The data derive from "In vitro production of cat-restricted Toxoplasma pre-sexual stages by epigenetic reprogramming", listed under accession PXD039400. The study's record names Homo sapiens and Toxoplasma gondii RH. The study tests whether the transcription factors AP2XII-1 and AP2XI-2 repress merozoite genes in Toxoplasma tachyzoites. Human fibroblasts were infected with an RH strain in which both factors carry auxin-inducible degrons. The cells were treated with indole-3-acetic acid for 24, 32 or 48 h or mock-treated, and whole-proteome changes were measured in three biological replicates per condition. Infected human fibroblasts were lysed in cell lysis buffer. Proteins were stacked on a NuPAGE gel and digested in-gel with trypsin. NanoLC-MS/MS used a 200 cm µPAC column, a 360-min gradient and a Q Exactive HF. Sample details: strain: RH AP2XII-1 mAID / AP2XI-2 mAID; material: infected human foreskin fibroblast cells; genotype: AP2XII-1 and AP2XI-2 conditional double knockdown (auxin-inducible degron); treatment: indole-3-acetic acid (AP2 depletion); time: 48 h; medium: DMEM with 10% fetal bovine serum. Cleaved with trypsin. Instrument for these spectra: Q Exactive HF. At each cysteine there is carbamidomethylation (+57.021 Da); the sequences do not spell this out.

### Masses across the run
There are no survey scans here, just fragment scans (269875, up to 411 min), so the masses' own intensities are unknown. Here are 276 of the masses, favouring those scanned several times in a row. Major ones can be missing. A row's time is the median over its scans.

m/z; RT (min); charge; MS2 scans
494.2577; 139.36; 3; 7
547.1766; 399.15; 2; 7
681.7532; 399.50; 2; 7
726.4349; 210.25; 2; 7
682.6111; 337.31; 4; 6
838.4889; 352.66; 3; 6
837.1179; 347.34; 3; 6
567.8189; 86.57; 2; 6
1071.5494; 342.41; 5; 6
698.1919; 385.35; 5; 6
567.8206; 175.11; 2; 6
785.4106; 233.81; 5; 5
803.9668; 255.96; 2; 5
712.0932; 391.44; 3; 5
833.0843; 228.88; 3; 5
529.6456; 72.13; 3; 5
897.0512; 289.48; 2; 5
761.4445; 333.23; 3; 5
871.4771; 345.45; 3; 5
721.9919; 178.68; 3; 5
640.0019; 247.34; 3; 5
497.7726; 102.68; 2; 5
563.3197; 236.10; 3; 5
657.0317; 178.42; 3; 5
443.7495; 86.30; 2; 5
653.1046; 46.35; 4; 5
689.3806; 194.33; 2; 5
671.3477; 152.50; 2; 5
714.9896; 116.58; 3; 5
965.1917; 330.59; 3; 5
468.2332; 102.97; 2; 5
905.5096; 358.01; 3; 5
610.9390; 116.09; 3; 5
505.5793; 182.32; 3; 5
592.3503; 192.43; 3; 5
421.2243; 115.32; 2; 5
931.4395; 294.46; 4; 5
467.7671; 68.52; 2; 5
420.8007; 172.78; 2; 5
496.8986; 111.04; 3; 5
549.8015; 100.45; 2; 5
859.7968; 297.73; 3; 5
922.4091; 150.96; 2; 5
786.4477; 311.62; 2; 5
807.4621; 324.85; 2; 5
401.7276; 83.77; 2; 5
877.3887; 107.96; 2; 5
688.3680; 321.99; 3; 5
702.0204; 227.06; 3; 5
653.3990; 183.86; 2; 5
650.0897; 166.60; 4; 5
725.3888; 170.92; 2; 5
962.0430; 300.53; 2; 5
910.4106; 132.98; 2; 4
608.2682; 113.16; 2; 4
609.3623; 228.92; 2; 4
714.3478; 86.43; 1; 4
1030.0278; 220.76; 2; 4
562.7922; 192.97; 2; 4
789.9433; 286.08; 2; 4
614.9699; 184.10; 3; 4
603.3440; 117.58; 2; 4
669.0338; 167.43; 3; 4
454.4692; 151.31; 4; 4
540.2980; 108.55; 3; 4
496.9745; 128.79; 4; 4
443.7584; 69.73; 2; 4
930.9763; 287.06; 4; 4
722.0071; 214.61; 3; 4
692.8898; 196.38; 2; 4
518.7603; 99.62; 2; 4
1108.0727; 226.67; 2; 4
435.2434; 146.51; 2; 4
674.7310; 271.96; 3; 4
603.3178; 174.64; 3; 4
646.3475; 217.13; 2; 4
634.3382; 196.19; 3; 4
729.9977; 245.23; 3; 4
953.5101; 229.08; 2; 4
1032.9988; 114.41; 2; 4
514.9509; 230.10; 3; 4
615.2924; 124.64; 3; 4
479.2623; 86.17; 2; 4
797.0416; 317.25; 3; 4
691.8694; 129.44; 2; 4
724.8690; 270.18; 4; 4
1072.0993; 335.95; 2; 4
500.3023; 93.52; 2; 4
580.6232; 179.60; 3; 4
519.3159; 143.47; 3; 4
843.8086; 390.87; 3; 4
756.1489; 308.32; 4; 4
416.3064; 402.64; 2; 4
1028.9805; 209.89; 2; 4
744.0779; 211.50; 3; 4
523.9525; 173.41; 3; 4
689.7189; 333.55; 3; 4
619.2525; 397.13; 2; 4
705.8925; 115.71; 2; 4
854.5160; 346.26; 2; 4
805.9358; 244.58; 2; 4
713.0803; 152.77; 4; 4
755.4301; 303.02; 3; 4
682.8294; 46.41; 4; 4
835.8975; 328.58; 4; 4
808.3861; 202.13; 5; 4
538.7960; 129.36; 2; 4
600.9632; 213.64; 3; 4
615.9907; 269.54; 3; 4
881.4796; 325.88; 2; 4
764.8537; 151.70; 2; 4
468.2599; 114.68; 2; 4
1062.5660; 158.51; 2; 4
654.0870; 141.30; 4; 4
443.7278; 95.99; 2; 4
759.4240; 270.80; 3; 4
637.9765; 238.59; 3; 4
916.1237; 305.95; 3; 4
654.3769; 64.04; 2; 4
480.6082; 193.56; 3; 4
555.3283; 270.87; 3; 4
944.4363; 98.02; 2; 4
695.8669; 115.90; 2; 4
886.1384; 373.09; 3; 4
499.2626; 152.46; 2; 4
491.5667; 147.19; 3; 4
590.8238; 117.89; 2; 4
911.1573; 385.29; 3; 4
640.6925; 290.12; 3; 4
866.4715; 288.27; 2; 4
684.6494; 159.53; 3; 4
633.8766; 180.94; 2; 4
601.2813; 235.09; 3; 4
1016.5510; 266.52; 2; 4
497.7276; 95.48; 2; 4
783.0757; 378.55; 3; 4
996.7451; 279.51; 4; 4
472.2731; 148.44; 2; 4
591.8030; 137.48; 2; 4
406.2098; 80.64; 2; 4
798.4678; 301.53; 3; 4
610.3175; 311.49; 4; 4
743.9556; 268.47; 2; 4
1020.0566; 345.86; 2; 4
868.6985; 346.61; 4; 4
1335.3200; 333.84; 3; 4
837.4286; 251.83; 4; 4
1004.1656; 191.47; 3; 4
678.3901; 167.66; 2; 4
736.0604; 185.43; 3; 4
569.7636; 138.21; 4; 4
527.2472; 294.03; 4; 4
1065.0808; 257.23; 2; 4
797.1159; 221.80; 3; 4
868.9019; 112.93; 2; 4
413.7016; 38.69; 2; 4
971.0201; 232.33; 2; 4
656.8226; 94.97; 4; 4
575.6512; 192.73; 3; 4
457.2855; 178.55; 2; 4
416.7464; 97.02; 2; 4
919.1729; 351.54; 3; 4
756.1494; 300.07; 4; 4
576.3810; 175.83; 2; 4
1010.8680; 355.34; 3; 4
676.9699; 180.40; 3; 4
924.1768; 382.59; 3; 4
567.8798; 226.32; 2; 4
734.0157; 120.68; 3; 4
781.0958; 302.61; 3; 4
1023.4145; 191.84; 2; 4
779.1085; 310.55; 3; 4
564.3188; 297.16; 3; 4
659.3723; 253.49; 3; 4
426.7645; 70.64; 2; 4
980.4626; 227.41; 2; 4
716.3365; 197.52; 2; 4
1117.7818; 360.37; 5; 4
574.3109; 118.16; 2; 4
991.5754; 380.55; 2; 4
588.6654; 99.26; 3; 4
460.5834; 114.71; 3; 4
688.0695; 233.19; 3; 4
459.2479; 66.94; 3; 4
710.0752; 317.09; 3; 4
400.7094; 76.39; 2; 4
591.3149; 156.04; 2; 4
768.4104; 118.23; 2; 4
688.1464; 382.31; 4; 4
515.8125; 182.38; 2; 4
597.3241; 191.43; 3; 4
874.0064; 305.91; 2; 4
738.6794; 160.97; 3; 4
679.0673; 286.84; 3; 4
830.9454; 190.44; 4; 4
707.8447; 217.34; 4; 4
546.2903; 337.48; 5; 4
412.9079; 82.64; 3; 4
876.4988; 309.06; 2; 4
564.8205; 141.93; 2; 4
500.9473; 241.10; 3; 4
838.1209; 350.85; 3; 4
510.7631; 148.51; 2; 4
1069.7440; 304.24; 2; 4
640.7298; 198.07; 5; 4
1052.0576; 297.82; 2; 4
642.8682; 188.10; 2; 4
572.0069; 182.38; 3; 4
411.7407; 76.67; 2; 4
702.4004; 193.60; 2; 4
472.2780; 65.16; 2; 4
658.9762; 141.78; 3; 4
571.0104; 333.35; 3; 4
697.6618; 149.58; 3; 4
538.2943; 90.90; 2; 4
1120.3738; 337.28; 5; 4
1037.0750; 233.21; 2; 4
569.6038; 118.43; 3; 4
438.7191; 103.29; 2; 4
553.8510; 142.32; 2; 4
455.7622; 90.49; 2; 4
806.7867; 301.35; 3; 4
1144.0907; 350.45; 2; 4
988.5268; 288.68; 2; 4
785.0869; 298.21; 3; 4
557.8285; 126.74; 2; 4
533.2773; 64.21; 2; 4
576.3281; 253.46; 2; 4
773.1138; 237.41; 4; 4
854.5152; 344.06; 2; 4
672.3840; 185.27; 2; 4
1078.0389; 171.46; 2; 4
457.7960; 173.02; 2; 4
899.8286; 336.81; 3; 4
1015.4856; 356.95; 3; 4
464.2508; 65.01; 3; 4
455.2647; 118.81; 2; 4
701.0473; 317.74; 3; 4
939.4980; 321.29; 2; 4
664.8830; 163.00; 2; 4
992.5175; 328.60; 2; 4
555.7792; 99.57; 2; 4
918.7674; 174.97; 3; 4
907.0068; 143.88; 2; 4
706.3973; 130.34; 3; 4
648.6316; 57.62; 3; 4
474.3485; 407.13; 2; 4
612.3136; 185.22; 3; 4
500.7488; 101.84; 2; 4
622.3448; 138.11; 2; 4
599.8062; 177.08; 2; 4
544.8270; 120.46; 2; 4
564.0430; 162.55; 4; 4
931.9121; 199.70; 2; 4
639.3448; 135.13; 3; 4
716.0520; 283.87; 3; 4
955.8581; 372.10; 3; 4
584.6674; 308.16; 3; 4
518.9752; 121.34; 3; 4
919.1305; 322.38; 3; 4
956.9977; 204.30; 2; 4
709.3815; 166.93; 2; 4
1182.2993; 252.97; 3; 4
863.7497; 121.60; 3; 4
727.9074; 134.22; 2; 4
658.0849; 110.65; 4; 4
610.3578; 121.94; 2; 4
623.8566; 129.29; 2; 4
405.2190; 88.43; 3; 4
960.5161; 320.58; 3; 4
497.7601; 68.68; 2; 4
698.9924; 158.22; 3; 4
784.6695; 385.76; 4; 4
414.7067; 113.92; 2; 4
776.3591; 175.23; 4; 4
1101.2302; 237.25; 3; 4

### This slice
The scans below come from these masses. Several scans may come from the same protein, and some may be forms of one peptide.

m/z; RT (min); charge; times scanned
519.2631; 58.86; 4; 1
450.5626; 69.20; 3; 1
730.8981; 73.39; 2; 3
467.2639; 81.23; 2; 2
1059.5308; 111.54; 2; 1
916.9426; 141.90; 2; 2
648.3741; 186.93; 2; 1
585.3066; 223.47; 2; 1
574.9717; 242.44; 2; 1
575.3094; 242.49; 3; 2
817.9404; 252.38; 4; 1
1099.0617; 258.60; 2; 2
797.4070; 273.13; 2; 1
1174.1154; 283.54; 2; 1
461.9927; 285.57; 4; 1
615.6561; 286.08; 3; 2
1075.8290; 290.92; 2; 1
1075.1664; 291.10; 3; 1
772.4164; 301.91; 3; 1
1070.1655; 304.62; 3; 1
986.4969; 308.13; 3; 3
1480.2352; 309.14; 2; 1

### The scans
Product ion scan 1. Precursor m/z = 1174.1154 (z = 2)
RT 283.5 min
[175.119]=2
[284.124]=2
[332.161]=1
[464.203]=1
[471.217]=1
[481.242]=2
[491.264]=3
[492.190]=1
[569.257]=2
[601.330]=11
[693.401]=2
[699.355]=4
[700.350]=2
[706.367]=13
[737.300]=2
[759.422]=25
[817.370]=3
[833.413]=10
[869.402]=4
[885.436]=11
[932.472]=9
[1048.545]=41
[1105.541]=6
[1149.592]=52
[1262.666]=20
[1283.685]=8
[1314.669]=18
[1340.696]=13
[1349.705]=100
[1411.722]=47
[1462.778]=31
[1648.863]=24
Ion assignments: {"175.119": "y1", "1048.545": "y9", "1149.592": "y10", "1262.666": "y11", "1349.705": "y12", "1462.778": "y13", "700.350": "b7", "885.436": "b9", "833.413": "y7-NH3", "284.124": "b3-H2O", "569.257": "b6-H2O"}
Leading candidate: DSVLDGLNAISITPTW[+31.9898]TLSGVR
Assignment confidence: very weak, 35%
Next best: other (moderate, 65%)

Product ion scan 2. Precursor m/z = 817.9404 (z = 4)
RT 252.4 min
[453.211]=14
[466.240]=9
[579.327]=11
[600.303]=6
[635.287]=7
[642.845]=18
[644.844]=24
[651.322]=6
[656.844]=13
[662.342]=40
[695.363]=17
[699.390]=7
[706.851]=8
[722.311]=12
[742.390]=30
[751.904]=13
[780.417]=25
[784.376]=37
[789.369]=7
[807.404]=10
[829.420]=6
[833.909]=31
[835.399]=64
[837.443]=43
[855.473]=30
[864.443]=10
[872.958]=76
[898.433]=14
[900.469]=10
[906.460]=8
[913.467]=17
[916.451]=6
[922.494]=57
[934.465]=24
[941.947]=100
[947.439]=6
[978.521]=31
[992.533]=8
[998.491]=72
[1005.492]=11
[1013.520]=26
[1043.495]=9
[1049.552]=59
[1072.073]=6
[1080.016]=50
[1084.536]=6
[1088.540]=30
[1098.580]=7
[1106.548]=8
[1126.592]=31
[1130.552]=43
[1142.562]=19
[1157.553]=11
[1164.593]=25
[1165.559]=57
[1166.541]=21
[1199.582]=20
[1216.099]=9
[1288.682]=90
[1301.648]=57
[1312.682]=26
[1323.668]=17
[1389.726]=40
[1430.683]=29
Ion assignments: {"1288.682": "y11", "644.844": "y11^2", "1389.726": "y12", "695.363": "y12^2", "751.904": "y13^2", "780.417": "y14^2", "837.443": "y15^2", "872.958": "y16^2", "922.494": "y17^2", "1072.073": "y19^2", "1013.520": "b9", "1126.592": "b10", "1312.682": "b11", "656.844": "b11^2", "855.473": "b15^2", "864.443": "y16-NH3^2"}
Leading candidate: IPSDITKEELWLVANGLTPTSEREETLVK
Assignment confidence: strong, 90%

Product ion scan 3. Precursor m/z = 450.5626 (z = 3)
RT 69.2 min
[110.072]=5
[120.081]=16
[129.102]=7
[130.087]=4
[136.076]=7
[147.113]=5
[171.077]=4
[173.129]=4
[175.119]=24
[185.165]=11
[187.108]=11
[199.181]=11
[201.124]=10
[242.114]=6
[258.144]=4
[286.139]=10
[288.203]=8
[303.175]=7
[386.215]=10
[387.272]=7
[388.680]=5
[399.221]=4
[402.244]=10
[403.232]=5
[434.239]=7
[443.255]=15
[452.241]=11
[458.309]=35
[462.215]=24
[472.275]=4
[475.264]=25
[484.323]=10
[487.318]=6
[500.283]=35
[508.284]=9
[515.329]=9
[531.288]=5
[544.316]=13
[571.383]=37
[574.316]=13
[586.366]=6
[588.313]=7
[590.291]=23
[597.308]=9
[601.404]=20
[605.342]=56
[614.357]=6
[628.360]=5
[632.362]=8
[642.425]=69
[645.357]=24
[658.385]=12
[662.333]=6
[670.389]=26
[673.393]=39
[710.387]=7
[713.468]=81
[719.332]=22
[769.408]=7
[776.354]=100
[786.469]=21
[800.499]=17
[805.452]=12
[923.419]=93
Ion assignments: {"175.119": "y1", "475.264": "y4", "590.291": "y5", "719.332": "y6", "776.354": "y7", "388.680": "y7^2", "923.419": "y8", "462.215": "y8^2", "185.165": "a2", "120.081": "Imm-F"}
Leading candidate: LVDVFGEDGKDR
Assignment confidence: very strong, 99%

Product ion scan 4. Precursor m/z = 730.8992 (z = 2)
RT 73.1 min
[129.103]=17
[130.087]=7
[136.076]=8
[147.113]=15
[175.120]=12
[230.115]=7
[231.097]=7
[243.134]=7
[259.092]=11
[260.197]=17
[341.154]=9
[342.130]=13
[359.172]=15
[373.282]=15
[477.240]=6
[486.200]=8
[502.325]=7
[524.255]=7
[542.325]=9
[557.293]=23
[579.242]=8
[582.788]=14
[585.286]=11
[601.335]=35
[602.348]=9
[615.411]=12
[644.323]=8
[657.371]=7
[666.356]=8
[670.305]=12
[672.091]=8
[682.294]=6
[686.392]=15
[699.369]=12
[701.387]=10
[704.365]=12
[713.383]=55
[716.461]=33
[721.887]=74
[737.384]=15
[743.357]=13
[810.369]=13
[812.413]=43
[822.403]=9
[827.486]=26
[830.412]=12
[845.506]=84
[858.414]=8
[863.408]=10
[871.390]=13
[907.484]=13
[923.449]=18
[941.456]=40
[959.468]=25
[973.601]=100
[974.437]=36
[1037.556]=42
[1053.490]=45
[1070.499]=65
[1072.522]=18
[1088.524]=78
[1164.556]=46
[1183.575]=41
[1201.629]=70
Ion assignments: {"147.113": "y1", "260.197": "y2", "373.282": "y3", "502.325": "y4", "615.411": "y5", "716.461": "y6", "845.506": "y7", "973.601": "y8", "259.092": "b2", "959.468": "b8", "1088.524": "b9", "129.103": "y1-H2O", "130.087": "y1-NH3", "827.486": "y7-H2O", "542.325": "y9-H2O^2", "657.371": "y11-H2O^2", "342.130": "b3-H2O", "941.456": "b8-H2O", "1070.499": "b9-H2O", "1183.575": "b10-H2O", "231.097": "a2", "721.887": "prec-H2O^2", "230.115": "TQ internal", "243.134": "LE internal"}
Leading candidate: EETQKETLELLK
Assignment confidence: very strong, 99%

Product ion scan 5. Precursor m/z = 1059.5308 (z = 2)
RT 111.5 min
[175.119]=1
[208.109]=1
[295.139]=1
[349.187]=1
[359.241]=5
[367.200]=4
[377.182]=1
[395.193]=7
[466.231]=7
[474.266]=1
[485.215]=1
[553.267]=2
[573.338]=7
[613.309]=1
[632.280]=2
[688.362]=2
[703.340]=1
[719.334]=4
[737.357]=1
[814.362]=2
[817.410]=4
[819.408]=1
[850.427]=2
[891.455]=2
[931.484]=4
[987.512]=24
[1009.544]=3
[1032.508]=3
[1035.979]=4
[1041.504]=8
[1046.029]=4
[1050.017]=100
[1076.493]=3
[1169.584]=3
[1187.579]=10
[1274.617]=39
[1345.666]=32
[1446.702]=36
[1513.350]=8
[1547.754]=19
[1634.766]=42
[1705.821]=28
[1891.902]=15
Ion assignments: {"175.119": "y1", "359.241": "y3", "474.266": "y4", "573.338": "y5", "688.362": "y6", "817.410": "y7", "987.512": "y9", "1187.579": "y11", "1274.617": "y12", "1345.666": "y13", "1446.702": "y14", "1547.754": "y15", "1634.766": "y16", "1705.821": "y17", "1891.902": "y19", "1169.584": "y11-H2O", "208.109": "b2-H2O", "295.139": "b3-H2O", "395.193": "b4-NH3", "466.231": "b5-NH3", "553.267": "b6-NH3", "1041.504": "b11-H2O", "1050.017": "prec-H2O^2"}
Leading candidate: QPSVASTTASEAGLEDVDAIR via the M+1 peak
Assignment confidence: very strong, 99%

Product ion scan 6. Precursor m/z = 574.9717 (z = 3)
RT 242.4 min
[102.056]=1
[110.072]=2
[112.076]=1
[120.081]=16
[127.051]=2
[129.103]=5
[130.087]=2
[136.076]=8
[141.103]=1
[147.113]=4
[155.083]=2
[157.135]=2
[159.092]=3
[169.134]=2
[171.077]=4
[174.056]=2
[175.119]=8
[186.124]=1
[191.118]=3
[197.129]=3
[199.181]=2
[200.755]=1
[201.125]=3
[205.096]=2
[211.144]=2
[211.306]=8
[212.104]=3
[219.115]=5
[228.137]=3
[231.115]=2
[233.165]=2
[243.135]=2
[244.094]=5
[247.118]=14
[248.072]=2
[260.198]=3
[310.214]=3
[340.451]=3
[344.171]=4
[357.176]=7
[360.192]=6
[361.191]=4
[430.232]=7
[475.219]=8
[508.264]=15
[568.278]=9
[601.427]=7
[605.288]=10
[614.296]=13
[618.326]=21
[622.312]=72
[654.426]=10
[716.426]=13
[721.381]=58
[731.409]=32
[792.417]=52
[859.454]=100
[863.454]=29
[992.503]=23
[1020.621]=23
Ion assignments: {"175.119": "y1", "508.264": "y3", "622.312": "y4", "721.381": "y5", "361.191": "y5^2", "792.417": "y6", "863.454": "y7", "992.503": "y8", "618.326": "b6", "731.409": "b7", "344.171": "y2-NH3", "605.288": "y4-NH3", "243.135": "LE internal", "244.094": "N[+0.9840]GA internal", "357.176": "N[+0.9840]GAL internal", "102.056": "Imm-E", "120.081": "Imm-F", "159.092": "Imm-W"}
Leading candidate: KFVN[+0.9840]GALEAAVNFWR
Assignment confidence: strong, 90%

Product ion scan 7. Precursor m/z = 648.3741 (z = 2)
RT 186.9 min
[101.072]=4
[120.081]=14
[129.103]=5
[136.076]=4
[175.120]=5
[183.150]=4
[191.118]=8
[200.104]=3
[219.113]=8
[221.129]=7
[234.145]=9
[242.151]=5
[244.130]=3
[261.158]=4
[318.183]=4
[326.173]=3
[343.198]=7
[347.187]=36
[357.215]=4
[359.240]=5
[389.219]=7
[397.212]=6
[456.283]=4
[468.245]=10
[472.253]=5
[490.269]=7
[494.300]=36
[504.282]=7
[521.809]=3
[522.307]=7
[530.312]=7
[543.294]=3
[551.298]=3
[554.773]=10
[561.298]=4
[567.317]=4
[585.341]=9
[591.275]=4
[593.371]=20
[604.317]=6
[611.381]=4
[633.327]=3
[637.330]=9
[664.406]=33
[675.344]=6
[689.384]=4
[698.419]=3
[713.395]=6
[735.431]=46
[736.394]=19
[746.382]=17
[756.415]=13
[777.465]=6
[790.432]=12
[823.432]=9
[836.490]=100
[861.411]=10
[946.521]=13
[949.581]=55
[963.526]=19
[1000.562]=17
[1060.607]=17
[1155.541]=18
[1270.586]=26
Ion assignments: {"234.145": "y2", "494.300": "y4", "593.371": "y5", "664.406": "y6", "836.490": "y8", "949.581": "y9", "219.113": "b2", "561.298": "b5", "129.103": "y1-H2O", "1060.607": "y10-NH3", "530.312": "y10-H2O^2", "543.294": "b5-H2O", "191.118": "a2", "200.104": "AQ internal", "242.151": "QL internal", "244.130": "TAA internal", "261.158": "FL internal", "318.183": "AVF internal", "343.198": "QLT internal", "357.215": "LTAA internal", "389.219": "AAVF internal", "101.072": "Imm-Q", "120.081": "Imm-F"}
Leading candidate: FAQLTAAVFLSK
Assignment confidence: very strong, 99%

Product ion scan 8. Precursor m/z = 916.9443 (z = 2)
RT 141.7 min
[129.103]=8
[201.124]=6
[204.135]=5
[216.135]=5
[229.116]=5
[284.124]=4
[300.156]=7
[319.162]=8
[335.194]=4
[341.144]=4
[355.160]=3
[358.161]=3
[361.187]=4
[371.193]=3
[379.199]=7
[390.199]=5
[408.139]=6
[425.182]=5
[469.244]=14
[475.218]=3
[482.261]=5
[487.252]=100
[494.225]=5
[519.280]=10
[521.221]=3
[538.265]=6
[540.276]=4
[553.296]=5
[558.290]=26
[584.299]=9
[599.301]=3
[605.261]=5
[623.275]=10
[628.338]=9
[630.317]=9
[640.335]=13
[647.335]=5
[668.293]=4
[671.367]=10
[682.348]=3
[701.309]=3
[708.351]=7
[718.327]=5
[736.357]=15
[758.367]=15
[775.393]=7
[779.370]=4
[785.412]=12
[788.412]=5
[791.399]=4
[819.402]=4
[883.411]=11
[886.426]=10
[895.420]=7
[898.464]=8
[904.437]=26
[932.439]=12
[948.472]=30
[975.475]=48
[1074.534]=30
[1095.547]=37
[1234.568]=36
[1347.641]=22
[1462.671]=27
Ion assignments: {"519.280": "y5", "647.335": "y6", "775.393": "y7", "904.437": "y8", "975.475": "y9", "1074.534": "y10", "1234.568": "y11", "1347.641": "y12", "1462.671": "y13", "229.116": "b2", "300.156": "b3", "371.193": "b4", "599.301": "b6", "129.103": "y1-H2O", "630.317": "y6-NH3", "758.367": "y7-NH3", "886.426": "y8-H2O", "201.124": "a2"}
Leading candidate: DIAADLCVAEQQGSDLK
Assignment confidence: very strong, 99%

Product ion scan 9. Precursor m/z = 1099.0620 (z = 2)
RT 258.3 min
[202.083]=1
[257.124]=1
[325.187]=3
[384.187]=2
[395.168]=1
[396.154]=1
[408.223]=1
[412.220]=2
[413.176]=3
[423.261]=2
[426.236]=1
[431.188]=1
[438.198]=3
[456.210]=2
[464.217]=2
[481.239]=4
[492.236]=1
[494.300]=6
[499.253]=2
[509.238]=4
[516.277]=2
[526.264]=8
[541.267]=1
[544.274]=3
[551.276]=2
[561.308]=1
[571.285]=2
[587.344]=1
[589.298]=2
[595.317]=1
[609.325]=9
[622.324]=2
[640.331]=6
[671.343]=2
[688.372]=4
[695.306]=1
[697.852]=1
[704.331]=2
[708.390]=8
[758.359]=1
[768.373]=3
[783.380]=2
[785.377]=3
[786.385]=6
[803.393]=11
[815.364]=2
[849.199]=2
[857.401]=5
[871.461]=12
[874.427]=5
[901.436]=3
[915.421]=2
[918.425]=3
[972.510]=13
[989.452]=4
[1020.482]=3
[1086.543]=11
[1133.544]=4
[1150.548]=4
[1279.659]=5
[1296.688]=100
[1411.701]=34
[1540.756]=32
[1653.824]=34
Ion assignments: {"423.261": "y3", "494.300": "y4", "609.325": "y5", "708.390": "y6", "871.461": "y7", "972.510": "y8", "1086.543": "y9", "1296.688": "y11", "1411.701": "y12", "1540.756": "y13", "1653.824": "y14", "257.124": "b3", "431.188": "b5", "544.274": "b6", "786.385": "b8", "901.436": "b9", "1279.659": "y11-NH3", "697.852": "y12-NH3^2", "413.176": "b5-H2O", "526.264": "b6-H2O", "640.331": "b7-NH3", "768.373": "b8-H2O", "516.277": "a6", "202.083": "NS internal", "325.187": "PLN internal", "426.236": "PLNT internal", "589.298": "PLNTY internal", "688.372": "PLNTYV internal"}
Leading candidate: AANSSLLEDPLNTYVDAYIK
Assignment confidence: very strong, 99%

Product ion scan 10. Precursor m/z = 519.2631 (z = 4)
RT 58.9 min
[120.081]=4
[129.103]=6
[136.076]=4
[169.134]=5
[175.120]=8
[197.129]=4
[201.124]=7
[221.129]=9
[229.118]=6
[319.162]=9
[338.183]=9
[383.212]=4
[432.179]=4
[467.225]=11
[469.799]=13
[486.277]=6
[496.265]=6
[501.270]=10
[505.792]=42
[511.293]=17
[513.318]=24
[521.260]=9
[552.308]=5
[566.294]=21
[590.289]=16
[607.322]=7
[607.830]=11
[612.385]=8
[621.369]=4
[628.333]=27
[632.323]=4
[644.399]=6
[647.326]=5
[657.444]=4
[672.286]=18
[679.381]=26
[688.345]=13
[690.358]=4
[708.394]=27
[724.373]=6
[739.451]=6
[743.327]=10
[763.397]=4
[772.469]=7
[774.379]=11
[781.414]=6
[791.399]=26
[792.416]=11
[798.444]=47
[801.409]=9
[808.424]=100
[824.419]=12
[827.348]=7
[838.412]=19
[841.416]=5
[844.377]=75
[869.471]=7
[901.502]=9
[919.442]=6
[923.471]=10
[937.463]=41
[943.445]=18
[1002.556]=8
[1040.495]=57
Ion assignments: {"175.120": "y1", "383.212": "y3", "672.286": "y5", "743.327": "y6", "844.377": "y7", "943.445": "y8", "1040.495": "y9", "467.225": "y12^3", "841.416": "y15^2", "590.289": "y16^3", "338.183": "b7^2", "838.412": "b8", "566.294": "b11^2", "827.348": "y7-NH3", "607.322": "b12-NH3^2", "221.129": "a2", "120.081": "Imm-F", "136.076": "Imm-Y"}
Leading candidate: TFGSKPGYPVPVTACEAHR
Assignment confidence: very strong, 99%

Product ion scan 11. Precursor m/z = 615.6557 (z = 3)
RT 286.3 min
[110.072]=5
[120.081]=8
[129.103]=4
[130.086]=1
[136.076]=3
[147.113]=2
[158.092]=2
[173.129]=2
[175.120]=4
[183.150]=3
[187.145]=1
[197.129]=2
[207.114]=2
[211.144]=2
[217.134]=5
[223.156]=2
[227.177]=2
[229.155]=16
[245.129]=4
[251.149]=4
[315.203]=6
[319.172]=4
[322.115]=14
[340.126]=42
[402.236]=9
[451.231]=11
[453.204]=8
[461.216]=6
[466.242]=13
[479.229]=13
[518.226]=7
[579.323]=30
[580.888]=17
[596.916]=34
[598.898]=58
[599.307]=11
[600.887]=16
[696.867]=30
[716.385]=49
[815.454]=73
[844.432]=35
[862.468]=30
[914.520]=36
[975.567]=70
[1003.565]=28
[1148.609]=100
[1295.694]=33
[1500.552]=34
Ion assignments: {"175.120": "y1", "319.172": "y3", "466.242": "y4", "579.323": "y5", "716.385": "y6", "815.454": "y7", "914.520": "y8", "1148.609": "y10", "1295.694": "y11", "696.867": "y12^2", "340.126": "b3", "453.204": "b4", "158.092": "y1-NH3", "245.129": "y2-NH3", "322.115": "b3-H2O", "183.150": "IP-CO internal", "211.144": "IP internal", "223.156": "HI-CO internal", "251.149": "HI internal", "479.229": "PFSF internal", "110.072": "Imm-H", "120.081": "Imm-F"}
Leading candidate: SDHIPFSFVVHLFGSR
Assignment confidence: very strong, 99%

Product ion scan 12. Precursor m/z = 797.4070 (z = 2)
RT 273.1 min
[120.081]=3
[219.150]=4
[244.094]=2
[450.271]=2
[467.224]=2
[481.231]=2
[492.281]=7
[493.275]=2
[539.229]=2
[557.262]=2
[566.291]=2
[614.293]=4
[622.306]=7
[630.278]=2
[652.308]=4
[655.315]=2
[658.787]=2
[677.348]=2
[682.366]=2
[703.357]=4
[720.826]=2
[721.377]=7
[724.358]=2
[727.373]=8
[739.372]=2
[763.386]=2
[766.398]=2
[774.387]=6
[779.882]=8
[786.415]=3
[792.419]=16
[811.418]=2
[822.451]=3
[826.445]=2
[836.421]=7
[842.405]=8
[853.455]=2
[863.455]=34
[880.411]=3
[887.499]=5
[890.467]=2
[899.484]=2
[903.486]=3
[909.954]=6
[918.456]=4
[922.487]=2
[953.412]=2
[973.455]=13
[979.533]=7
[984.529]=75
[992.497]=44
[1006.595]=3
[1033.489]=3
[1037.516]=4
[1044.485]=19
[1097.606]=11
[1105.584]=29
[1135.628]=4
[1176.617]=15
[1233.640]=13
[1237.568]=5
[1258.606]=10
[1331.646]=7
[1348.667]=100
Relative to scan 6, the neutral mass is about 129.09 Da lighter. Shared peaks include scan 6's y4, y5, y6, y7 and y8.
Ion assignments: {"622.306": "y4", "721.377": "y5", "792.419": "y6", "863.455": "y7", "992.497": "y8", "1105.584": "y9", "1176.617": "y10", "1233.640": "b12", "219.150": "a2", "120.081": "Imm-F"}
Leading candidate: FVNGALEAAVNFWR
Assignment confidence: strong, 90%

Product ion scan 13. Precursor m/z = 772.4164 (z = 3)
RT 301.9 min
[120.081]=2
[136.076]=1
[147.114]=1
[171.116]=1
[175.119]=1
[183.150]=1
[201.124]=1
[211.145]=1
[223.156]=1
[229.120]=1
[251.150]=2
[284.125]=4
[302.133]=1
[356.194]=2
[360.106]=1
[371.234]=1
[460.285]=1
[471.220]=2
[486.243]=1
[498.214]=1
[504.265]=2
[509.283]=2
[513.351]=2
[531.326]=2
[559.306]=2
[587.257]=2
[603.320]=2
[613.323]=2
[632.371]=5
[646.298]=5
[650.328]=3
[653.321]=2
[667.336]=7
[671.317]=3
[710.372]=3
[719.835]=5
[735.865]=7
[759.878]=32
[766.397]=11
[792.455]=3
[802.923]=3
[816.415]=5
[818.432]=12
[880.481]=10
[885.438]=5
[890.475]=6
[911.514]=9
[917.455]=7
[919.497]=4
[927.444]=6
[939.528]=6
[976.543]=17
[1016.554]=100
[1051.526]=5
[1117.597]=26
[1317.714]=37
Ion assignments: {"175.119": "y1", "531.326": "y5", "632.371": "y6", "919.497": "y8", "1016.554": "y9", "1117.597": "y10", "559.306": "y10^2", "1317.714": "y12", "302.133": "b3", "587.257": "b6", "885.438": "b9", "284.125": "b3-H2O", "766.397": "prec-H2O^3", "201.124": "IS internal", "229.120": "LD internal", "356.194": "GLNA internal"}
Leading candidate: DSVLDGLNAISITPTWTLSGVR
Assignment confidence: strong, 90%

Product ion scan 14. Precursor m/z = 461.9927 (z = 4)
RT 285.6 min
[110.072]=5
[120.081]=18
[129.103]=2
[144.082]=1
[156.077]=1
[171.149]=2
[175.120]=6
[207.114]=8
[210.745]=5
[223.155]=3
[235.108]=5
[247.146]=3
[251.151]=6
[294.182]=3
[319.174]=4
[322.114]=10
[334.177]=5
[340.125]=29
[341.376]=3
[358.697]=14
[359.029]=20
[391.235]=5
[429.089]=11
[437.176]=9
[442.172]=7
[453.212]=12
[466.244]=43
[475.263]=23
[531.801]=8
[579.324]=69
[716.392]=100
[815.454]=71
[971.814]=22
Same neutral mass as scan 11, in a different charge state. Shared peaks include scan 11's b3, b4, y1, y3, y4, y5, y6 and y7.
Ion assignments: {"175.120": "y1", "319.174": "y3", "466.244": "y4", "579.324": "y5", "716.392": "y6", "358.697": "y6^2", "815.454": "y7", "340.125": "b3", "453.212": "b4", "322.114": "b3-H2O", "207.114": "FS-CO internal", "223.155": "HI-CO internal", "235.108": "FS internal", "247.146": "FV internal", "251.151": "HI internal", "334.177": "SFV internal", "110.072": "Imm-H", "120.081": "Imm-F"}
Leading candidate: SDHIPFSFVVHLFGSR
Assignment confidence: very strong, 99%

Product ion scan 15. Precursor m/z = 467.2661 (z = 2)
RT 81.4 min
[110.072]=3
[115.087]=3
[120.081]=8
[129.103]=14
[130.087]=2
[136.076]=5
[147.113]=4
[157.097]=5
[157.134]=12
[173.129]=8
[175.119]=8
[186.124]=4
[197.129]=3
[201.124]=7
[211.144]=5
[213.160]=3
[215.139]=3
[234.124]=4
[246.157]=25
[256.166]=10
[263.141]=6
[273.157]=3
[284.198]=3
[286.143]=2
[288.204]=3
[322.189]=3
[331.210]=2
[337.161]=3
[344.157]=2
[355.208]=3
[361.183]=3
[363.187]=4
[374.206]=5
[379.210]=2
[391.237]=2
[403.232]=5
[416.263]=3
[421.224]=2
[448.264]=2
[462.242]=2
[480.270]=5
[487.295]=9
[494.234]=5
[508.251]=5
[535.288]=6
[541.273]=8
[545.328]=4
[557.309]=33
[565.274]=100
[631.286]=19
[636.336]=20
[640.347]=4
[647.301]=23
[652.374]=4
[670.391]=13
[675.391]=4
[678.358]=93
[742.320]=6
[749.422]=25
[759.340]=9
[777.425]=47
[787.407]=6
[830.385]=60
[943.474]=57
Ion assignments: {"175.119": "y1", "246.157": "y2", "361.183": "y3", "508.251": "y4", "565.274": "y5", "678.358": "y6", "777.425": "y7", "157.097": "b2", "256.166": "b3", "344.157": "y3-NH3", "129.103": "a2", "213.160": "VI internal", "120.081": "Imm-F"}
Leading candidate: GVVIGFDAR
Assignment confidence: strong, 90%

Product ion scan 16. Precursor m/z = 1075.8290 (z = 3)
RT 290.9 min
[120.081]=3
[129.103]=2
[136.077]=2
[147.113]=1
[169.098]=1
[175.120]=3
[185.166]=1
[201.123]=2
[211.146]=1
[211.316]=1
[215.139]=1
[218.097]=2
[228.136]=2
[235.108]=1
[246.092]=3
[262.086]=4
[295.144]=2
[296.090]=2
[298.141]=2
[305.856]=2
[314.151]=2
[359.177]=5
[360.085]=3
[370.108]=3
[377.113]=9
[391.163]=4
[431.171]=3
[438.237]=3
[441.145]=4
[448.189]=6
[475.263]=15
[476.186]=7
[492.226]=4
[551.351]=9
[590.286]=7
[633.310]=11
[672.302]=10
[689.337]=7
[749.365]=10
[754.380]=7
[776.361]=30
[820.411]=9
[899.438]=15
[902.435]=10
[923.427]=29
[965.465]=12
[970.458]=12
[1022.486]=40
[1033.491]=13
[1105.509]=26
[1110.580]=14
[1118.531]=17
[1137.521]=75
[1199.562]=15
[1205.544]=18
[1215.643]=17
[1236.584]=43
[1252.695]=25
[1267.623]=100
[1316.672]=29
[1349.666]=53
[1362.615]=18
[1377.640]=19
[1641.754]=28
Ion assignments: {"175.120": "y1", "475.263": "y4", "590.286": "y5", "776.361": "y7", "923.427": "y8", "1022.486": "y9", "1137.521": "y10", "1236.584": "y11", "1349.666": "y12", "262.086": "b2", "377.113": "b3", "476.186": "b4", "360.085": "b3-NH3", "672.302": "b6-H2O", "448.189": "a4", "201.123": "VT internal", "215.139": "TI internal", "492.226": "CAFL internal", "120.081": "Imm-F", "136.077": "Imm-Y"}
Leading candidate: M[+15.9949]NDVTIQQTTQGYCAFLVDVFGEDGKDR via the M+2 peak
Assignment confidence: moderate, 65%
Next best: M[+15.9949]NDVTIQQTTQ[+0.9840]GYCAFLVDVFGEDGKDR via the M+1 peak (very weak, 5%); M[+15.9949]NDVTIQQ[+0.9840]TTQGYCAFLVDVFGEDGKDR via the M+1 peak (very weak, 5%); M[+15.9949]NDVTIQ[+0.9840]QTTQGYCAFLVDVFGEDGKDR via the M+1 peak (very weak, 5%)
The extra dalton could be deamidation or an isotope peak.

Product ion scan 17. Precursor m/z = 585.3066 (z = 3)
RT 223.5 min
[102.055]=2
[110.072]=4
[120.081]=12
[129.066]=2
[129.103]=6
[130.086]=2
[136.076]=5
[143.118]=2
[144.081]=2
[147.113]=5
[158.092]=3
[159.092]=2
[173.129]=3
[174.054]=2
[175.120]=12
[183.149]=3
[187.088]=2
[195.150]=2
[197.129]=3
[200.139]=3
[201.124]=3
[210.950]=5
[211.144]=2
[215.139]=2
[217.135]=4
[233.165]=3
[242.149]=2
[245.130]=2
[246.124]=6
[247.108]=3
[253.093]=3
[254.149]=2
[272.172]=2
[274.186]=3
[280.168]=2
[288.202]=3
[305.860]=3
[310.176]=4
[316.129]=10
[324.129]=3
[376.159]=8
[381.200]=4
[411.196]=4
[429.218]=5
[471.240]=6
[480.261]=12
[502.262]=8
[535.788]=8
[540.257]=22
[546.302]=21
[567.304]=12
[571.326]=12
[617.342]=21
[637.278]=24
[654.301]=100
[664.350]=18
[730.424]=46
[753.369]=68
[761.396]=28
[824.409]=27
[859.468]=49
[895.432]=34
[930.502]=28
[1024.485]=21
Ion assignments: {"175.120": "y1", "540.257": "y3", "654.301": "y4", "753.369": "y5", "824.409": "y6", "895.432": "y7", "1024.485": "y8", "546.302": "b5", "617.342": "b6", "730.424": "b7", "859.468": "b8", "930.502": "b9", "158.092": "y1-NH3", "376.159": "y2-NH3", "637.278": "y4-NH3", "129.066": "GA internal", "242.149": "GAL internal", "102.055": "Imm-E", "120.081": "Imm-F", "159.092": "Imm-W"}
Leading candidate: KFVNGALEAAVNFW[+31.9898]R
Assignment confidence: strong, 90%

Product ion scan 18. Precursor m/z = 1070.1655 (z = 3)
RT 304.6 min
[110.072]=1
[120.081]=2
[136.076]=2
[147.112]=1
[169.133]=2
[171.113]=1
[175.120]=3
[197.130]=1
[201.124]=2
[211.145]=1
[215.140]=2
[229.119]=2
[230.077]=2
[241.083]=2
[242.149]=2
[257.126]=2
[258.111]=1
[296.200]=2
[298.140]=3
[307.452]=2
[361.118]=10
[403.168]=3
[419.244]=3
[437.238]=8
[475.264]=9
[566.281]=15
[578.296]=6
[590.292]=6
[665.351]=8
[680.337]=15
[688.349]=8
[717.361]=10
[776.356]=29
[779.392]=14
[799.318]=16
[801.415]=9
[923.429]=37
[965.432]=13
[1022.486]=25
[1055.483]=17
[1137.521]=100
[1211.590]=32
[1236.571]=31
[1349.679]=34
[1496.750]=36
Ion assignments: {"175.120": "y1", "475.264": "y4", "590.292": "y5", "776.356": "y7", "923.429": "y8", "1022.486": "y9", "1137.521": "y10", "1349.679": "y12", "1496.750": "y13", "361.118": "b3", "965.432": "y17-H2O^2", "197.130": "TI-H2O internal", "201.124": "VT internal", "215.140": "TI internal", "230.077": "ND internal", "242.149": "IQ internal", "257.126": "QQ internal", "120.081": "Imm-F", "136.076": "Imm-Y"}
Leading candidate: MNDVTIQQTTQGYCAFLVDVFGEDGKDR via the M+1 peak
Assignment confidence: strong, 85%
Next best: other (very weak, 15%)

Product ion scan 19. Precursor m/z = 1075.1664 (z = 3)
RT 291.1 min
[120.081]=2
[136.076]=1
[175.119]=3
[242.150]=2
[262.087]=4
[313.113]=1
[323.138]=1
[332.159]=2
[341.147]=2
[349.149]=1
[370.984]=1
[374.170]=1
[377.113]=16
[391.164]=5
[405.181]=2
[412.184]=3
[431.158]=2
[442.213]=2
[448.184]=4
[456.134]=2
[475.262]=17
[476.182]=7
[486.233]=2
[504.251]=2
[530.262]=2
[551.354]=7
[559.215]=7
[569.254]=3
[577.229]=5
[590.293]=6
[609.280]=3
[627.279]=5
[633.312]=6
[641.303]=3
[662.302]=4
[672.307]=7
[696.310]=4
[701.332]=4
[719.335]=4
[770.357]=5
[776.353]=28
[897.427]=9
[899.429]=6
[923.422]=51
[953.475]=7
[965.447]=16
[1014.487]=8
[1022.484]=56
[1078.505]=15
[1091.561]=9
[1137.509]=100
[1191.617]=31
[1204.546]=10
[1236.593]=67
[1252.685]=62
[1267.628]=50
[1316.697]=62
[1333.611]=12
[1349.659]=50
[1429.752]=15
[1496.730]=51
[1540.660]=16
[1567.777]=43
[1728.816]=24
Relative to scan 3, the neutral mass is about 1873.81 Da heavier. The peaks in common include that scan's y1, y4, y5, y6, y7 and y8.
Ion assignments: {"175.119": "y1", "475.262": "y4", "590.293": "y5", "719.335": "y6", "776.353": "y7", "923.422": "y8", "1022.484": "y9", "1137.509": "y10", "569.254": "y10^2", "1236.593": "y11", "1349.659": "y12", "1496.730": "y13", "1567.777": "y14", "262.087": "b2", "377.113": "b3", "476.182": "b4", "577.229": "b5", "1333.611": "b12", "701.332": "y6-H2O", "965.447": "y17-H2O^2", "313.113": "b3-CH4SO", "412.184": "b4-CH4SO", "559.215": "b5-H2O", "672.307": "b6-H2O", "448.184": "a4", "242.150": "IQ internal", "349.149": "QGY internal", "120.081": "Imm-F", "136.076": "Imm-Y"}
Leading candidate: M[+15.9949]NDVTIQQTTQGYCAFLVDVFGEDGKDR
Assignment confidence: very strong, 99%

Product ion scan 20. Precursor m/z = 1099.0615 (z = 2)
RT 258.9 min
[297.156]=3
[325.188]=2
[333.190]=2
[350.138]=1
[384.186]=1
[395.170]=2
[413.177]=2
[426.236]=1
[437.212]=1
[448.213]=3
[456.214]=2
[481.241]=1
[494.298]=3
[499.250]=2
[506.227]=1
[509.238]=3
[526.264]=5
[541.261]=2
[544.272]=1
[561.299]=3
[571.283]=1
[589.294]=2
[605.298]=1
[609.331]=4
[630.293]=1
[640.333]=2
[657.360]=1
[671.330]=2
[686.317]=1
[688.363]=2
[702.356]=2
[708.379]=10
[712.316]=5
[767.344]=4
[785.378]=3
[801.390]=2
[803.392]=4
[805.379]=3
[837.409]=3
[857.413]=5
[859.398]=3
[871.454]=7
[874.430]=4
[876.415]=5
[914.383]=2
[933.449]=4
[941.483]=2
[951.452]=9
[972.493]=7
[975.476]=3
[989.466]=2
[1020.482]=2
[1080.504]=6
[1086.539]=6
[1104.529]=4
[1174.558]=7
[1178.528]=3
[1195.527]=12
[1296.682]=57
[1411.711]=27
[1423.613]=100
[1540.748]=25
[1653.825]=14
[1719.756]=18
Same precursor as scan 9. Recurring here: that scan's y6, y7, y8, y9, y11, y12, y13 and y14.
Ion assignments: {"494.298": "y4", "609.331": "y5", "708.379": "y6", "871.454": "y7", "972.493": "y8", "1086.539": "y9", "1296.682": "y11", "1411.711": "y12", "1540.748": "y13", "1653.825": "y14", "544.272": "b6", "657.360": "b7", "413.177": "b5-H2O", "526.264": "b6-H2O", "640.333": "b7-NH3", "325.188": "PLN internal", "426.236": "PLNT internal", "589.294": "PLNTY internal", "688.363": "PLNTYV internal"}
Leading candidate: AANSSLLEDPLNTYVDAYIK
Assignment confidence: very strong, 99%
Probable second peptide in the scan: FTEQVEAAVEALSSDPAQPMDENEFIDASR (3+, m/z 1099.51): y3 333.190, y4 448.213, b4 506.227, y5 561.299, y7 837.409, y8 951.452, b9 975.476, y10 1195.527, y12 1423.613, y15 1719.756

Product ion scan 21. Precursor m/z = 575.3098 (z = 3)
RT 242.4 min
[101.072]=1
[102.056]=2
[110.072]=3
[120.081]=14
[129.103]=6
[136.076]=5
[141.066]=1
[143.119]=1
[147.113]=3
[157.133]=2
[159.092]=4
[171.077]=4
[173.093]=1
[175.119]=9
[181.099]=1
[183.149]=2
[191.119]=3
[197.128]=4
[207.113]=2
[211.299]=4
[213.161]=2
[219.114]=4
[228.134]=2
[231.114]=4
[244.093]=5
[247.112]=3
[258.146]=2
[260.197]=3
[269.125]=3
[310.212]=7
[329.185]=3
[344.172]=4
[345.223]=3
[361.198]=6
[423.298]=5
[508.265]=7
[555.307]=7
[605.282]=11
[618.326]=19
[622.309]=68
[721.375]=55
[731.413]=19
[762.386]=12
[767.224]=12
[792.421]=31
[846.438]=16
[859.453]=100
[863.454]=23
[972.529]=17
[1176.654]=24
Ion assignments: {"175.119": "y1", "361.198": "y2", "508.265": "y3", "622.309": "y4", "721.375": "y5", "792.421": "y6", "863.454": "y7", "618.326": "b6", "731.413": "b7", "344.172": "y2-NH3", "605.282": "y4-NH3", "846.438": "y7-NH3", "244.093": "N[+0.9840]GA internal", "102.056": "Imm-E", "120.081": "Imm-F", "159.092": "Imm-W"}
Leading candidate: KFVN[+0.9840]GALEAAVNFWR via the M+1 peak
Assignment confidence: strong, 90%

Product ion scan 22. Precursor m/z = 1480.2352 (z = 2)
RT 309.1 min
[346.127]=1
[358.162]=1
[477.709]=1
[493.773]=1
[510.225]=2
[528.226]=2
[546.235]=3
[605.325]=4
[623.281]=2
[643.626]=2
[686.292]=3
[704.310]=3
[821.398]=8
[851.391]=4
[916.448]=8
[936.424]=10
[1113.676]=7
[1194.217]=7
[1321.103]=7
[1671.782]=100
Ion assignments: {"605.325": "y7", "821.398": "y9", "936.424": "y10", "1671.782": "y16", "546.235": "b5", "528.226": "b5-H2O", "346.127": "SEE internal", "358.162": "EEV internal", "623.281": "PFTNY internal"}
Leading candidate: TSEEVLTGVSGLIPFTNYLDSEGGSISGK via the M+2 peak
Assignment confidence: weak, 60%
Next best: other (weak, 40%)

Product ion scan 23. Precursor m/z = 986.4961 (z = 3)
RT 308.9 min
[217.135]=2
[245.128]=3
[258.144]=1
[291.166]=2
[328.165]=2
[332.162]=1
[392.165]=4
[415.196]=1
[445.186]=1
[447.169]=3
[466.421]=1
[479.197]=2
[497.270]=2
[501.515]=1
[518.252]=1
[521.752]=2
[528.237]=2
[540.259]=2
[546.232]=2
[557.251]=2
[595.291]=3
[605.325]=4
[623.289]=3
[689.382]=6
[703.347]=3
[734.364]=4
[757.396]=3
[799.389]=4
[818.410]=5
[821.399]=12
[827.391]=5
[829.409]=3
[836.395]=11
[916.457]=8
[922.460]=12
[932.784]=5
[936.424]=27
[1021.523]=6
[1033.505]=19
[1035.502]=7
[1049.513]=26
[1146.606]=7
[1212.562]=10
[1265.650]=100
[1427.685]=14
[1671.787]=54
Ion assignments: {"291.166": "y3", "605.325": "y7", "734.364": "y8", "821.399": "y9", "936.424": "y10", "1049.513": "y11", "1212.562": "y12", "1427.685": "y14", "1671.787": "y16", "836.395": "y16^2", "1021.523": "y20^2", "447.169": "b4", "546.232": "b5", "916.457": "b9", "827.391": "y16-H2O^2", "528.237": "b5-H2O", "799.389": "b8-H2O", "217.135": "PF-CO internal", "245.128": "PF internal", "258.144": "TGV internal"}
Leading candidate: TSEEVLTGVSGLIPFTNYLDSEGGSISGK
Assignment confidence: strong, 90%

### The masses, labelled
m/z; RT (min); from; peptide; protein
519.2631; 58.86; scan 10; TFGSKPGYPVPVTACEAHR; Inositol polyphosphate-related phosphatase domain-containing protein (A0A125YZF9)
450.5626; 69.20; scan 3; LVDVFGEDGKDR; Glucosephosphate-mutase GPM2 (B9PVD0)
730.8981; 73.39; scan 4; EETQKETLELLK; Glucosephosphate-mutase GPM2 (B9PVD0)
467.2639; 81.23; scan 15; GVVIGFDAR; Glucosephosphate-mutase GPM2 (B9PVD0)
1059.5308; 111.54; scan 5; QPSVASTTASEAGLEDVDAIR via the M+1 peak; Inositol polyphosphate-related phosphatase domain-containing protein (A0A125YZF9)
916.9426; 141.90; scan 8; DIAADLCVAEQQGSDLK; Glucosephosphate-mutase GPM2 (B9PVD0)
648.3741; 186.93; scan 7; FAQLTAAVFLSK; Glucosephosphate-mutase GPM2 (B9PVD0)
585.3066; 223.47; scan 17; KFVNGALEAAVNFW[+31.9898]R; Glucosephosphate-mutase GPM2 (B9PVD0)
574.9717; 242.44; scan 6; KFVN[+0.9840]GALEAAVNFWR; Glucosephosphate-mutase GPM2 (B9PVD0)
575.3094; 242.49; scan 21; KFVN[+0.9840]GALEAAVNFWR via the M+1 peak; Glucosephosphate-mutase GPM2 (B9PVD0)
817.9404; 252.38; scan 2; IPSDITKEELWLVANGLTPTSEREETLVK; Inositol polyphosphate-related phosphatase domain-containing protein (A0A125YZF9)
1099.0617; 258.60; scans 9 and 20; AANSSLLEDPLNTYVDAYIK; Glucosephosphate-mutase GPM2 (B9PVD0)
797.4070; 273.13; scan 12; FVNGALEAAVNFWR; Glucosephosphate-mutase GPM2 (B9PVD0)
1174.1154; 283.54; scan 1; DSVLDGLNAISITPTW[+31.9898]TLSGVR (only a guess); Inositol polyphosphate-related phosphatase domain-containing protein (A0A125YZF9), if the peptide is right
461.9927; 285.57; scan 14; SDHIPFSFVVHLFGSR; Inositol polyphosphate-related phosphatase domain-containing protein (A0A125YZF9)
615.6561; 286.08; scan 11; SDHIPFSFVVHLFGSR; Inositol polyphosphate-related phosphatase domain-containing protein (A0A125YZF9)
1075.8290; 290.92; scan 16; M[+15.9949]NDVTIQQTTQGYCAFLVDVFGEDGKDR via the M+2 peak (uncertain); Glucosephosphate-mutase GPM2 (B9PVD0)
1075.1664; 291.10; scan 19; M[+15.9949]NDVTIQQTTQGYCAFLVDVFGEDGKDR; Glucosephosphate-mutase GPM2 (B9PVD0)
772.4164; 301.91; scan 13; DSVLDGLNAISITPTWTLSGVR; Inositol polyphosphate-related phosphatase domain-containing protein (A0A125YZF9)
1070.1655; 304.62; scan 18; MNDVTIQQTTQGYCAFLVDVFGEDGKDR via the M+1 peak; Glucosephosphate-mutase GPM2 (B9PVD0)
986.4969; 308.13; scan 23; TSEEVLTGVSGLIPFTNYLDSEGGSISGK; Inositol polyphosphate-related phosphatase domain-containing protein (A0A125YZF9)
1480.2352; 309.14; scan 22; TSEEVLTGVSGLIPFTNYLDSEGGSISGK via the M+2 peak (uncertain); Inositol polyphosphate-related phosphatase domain-containing protein (A0A125YZF9), if the peptide is right

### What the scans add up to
- Scans 2, 5, 10, 11, 13, 14 and 23: 6 peptides of Inositol polyphosphate-related phosphatase domain-containing protein (BN1205_047245, A0A125YZF9, Toxoplasma gondii). These scans cover residues 257-304, 316-336, 468-489, 609-637 and 770-785 of its 793 residues. Scans 1 and 22 may belong here too.
- Scans 3, 4, 6, 7, 8, 9, 12, 15, 16, 17, 18, 19, 20 and 21: 9 peptides of Glucosephosphate-mutase GPM2 (BN1205_009980, B9PVD0, Toxoplasma gondii). These scans cover residues 7-21, 27-38, 71-107, 113-124 and 214-250 of its 597 residues.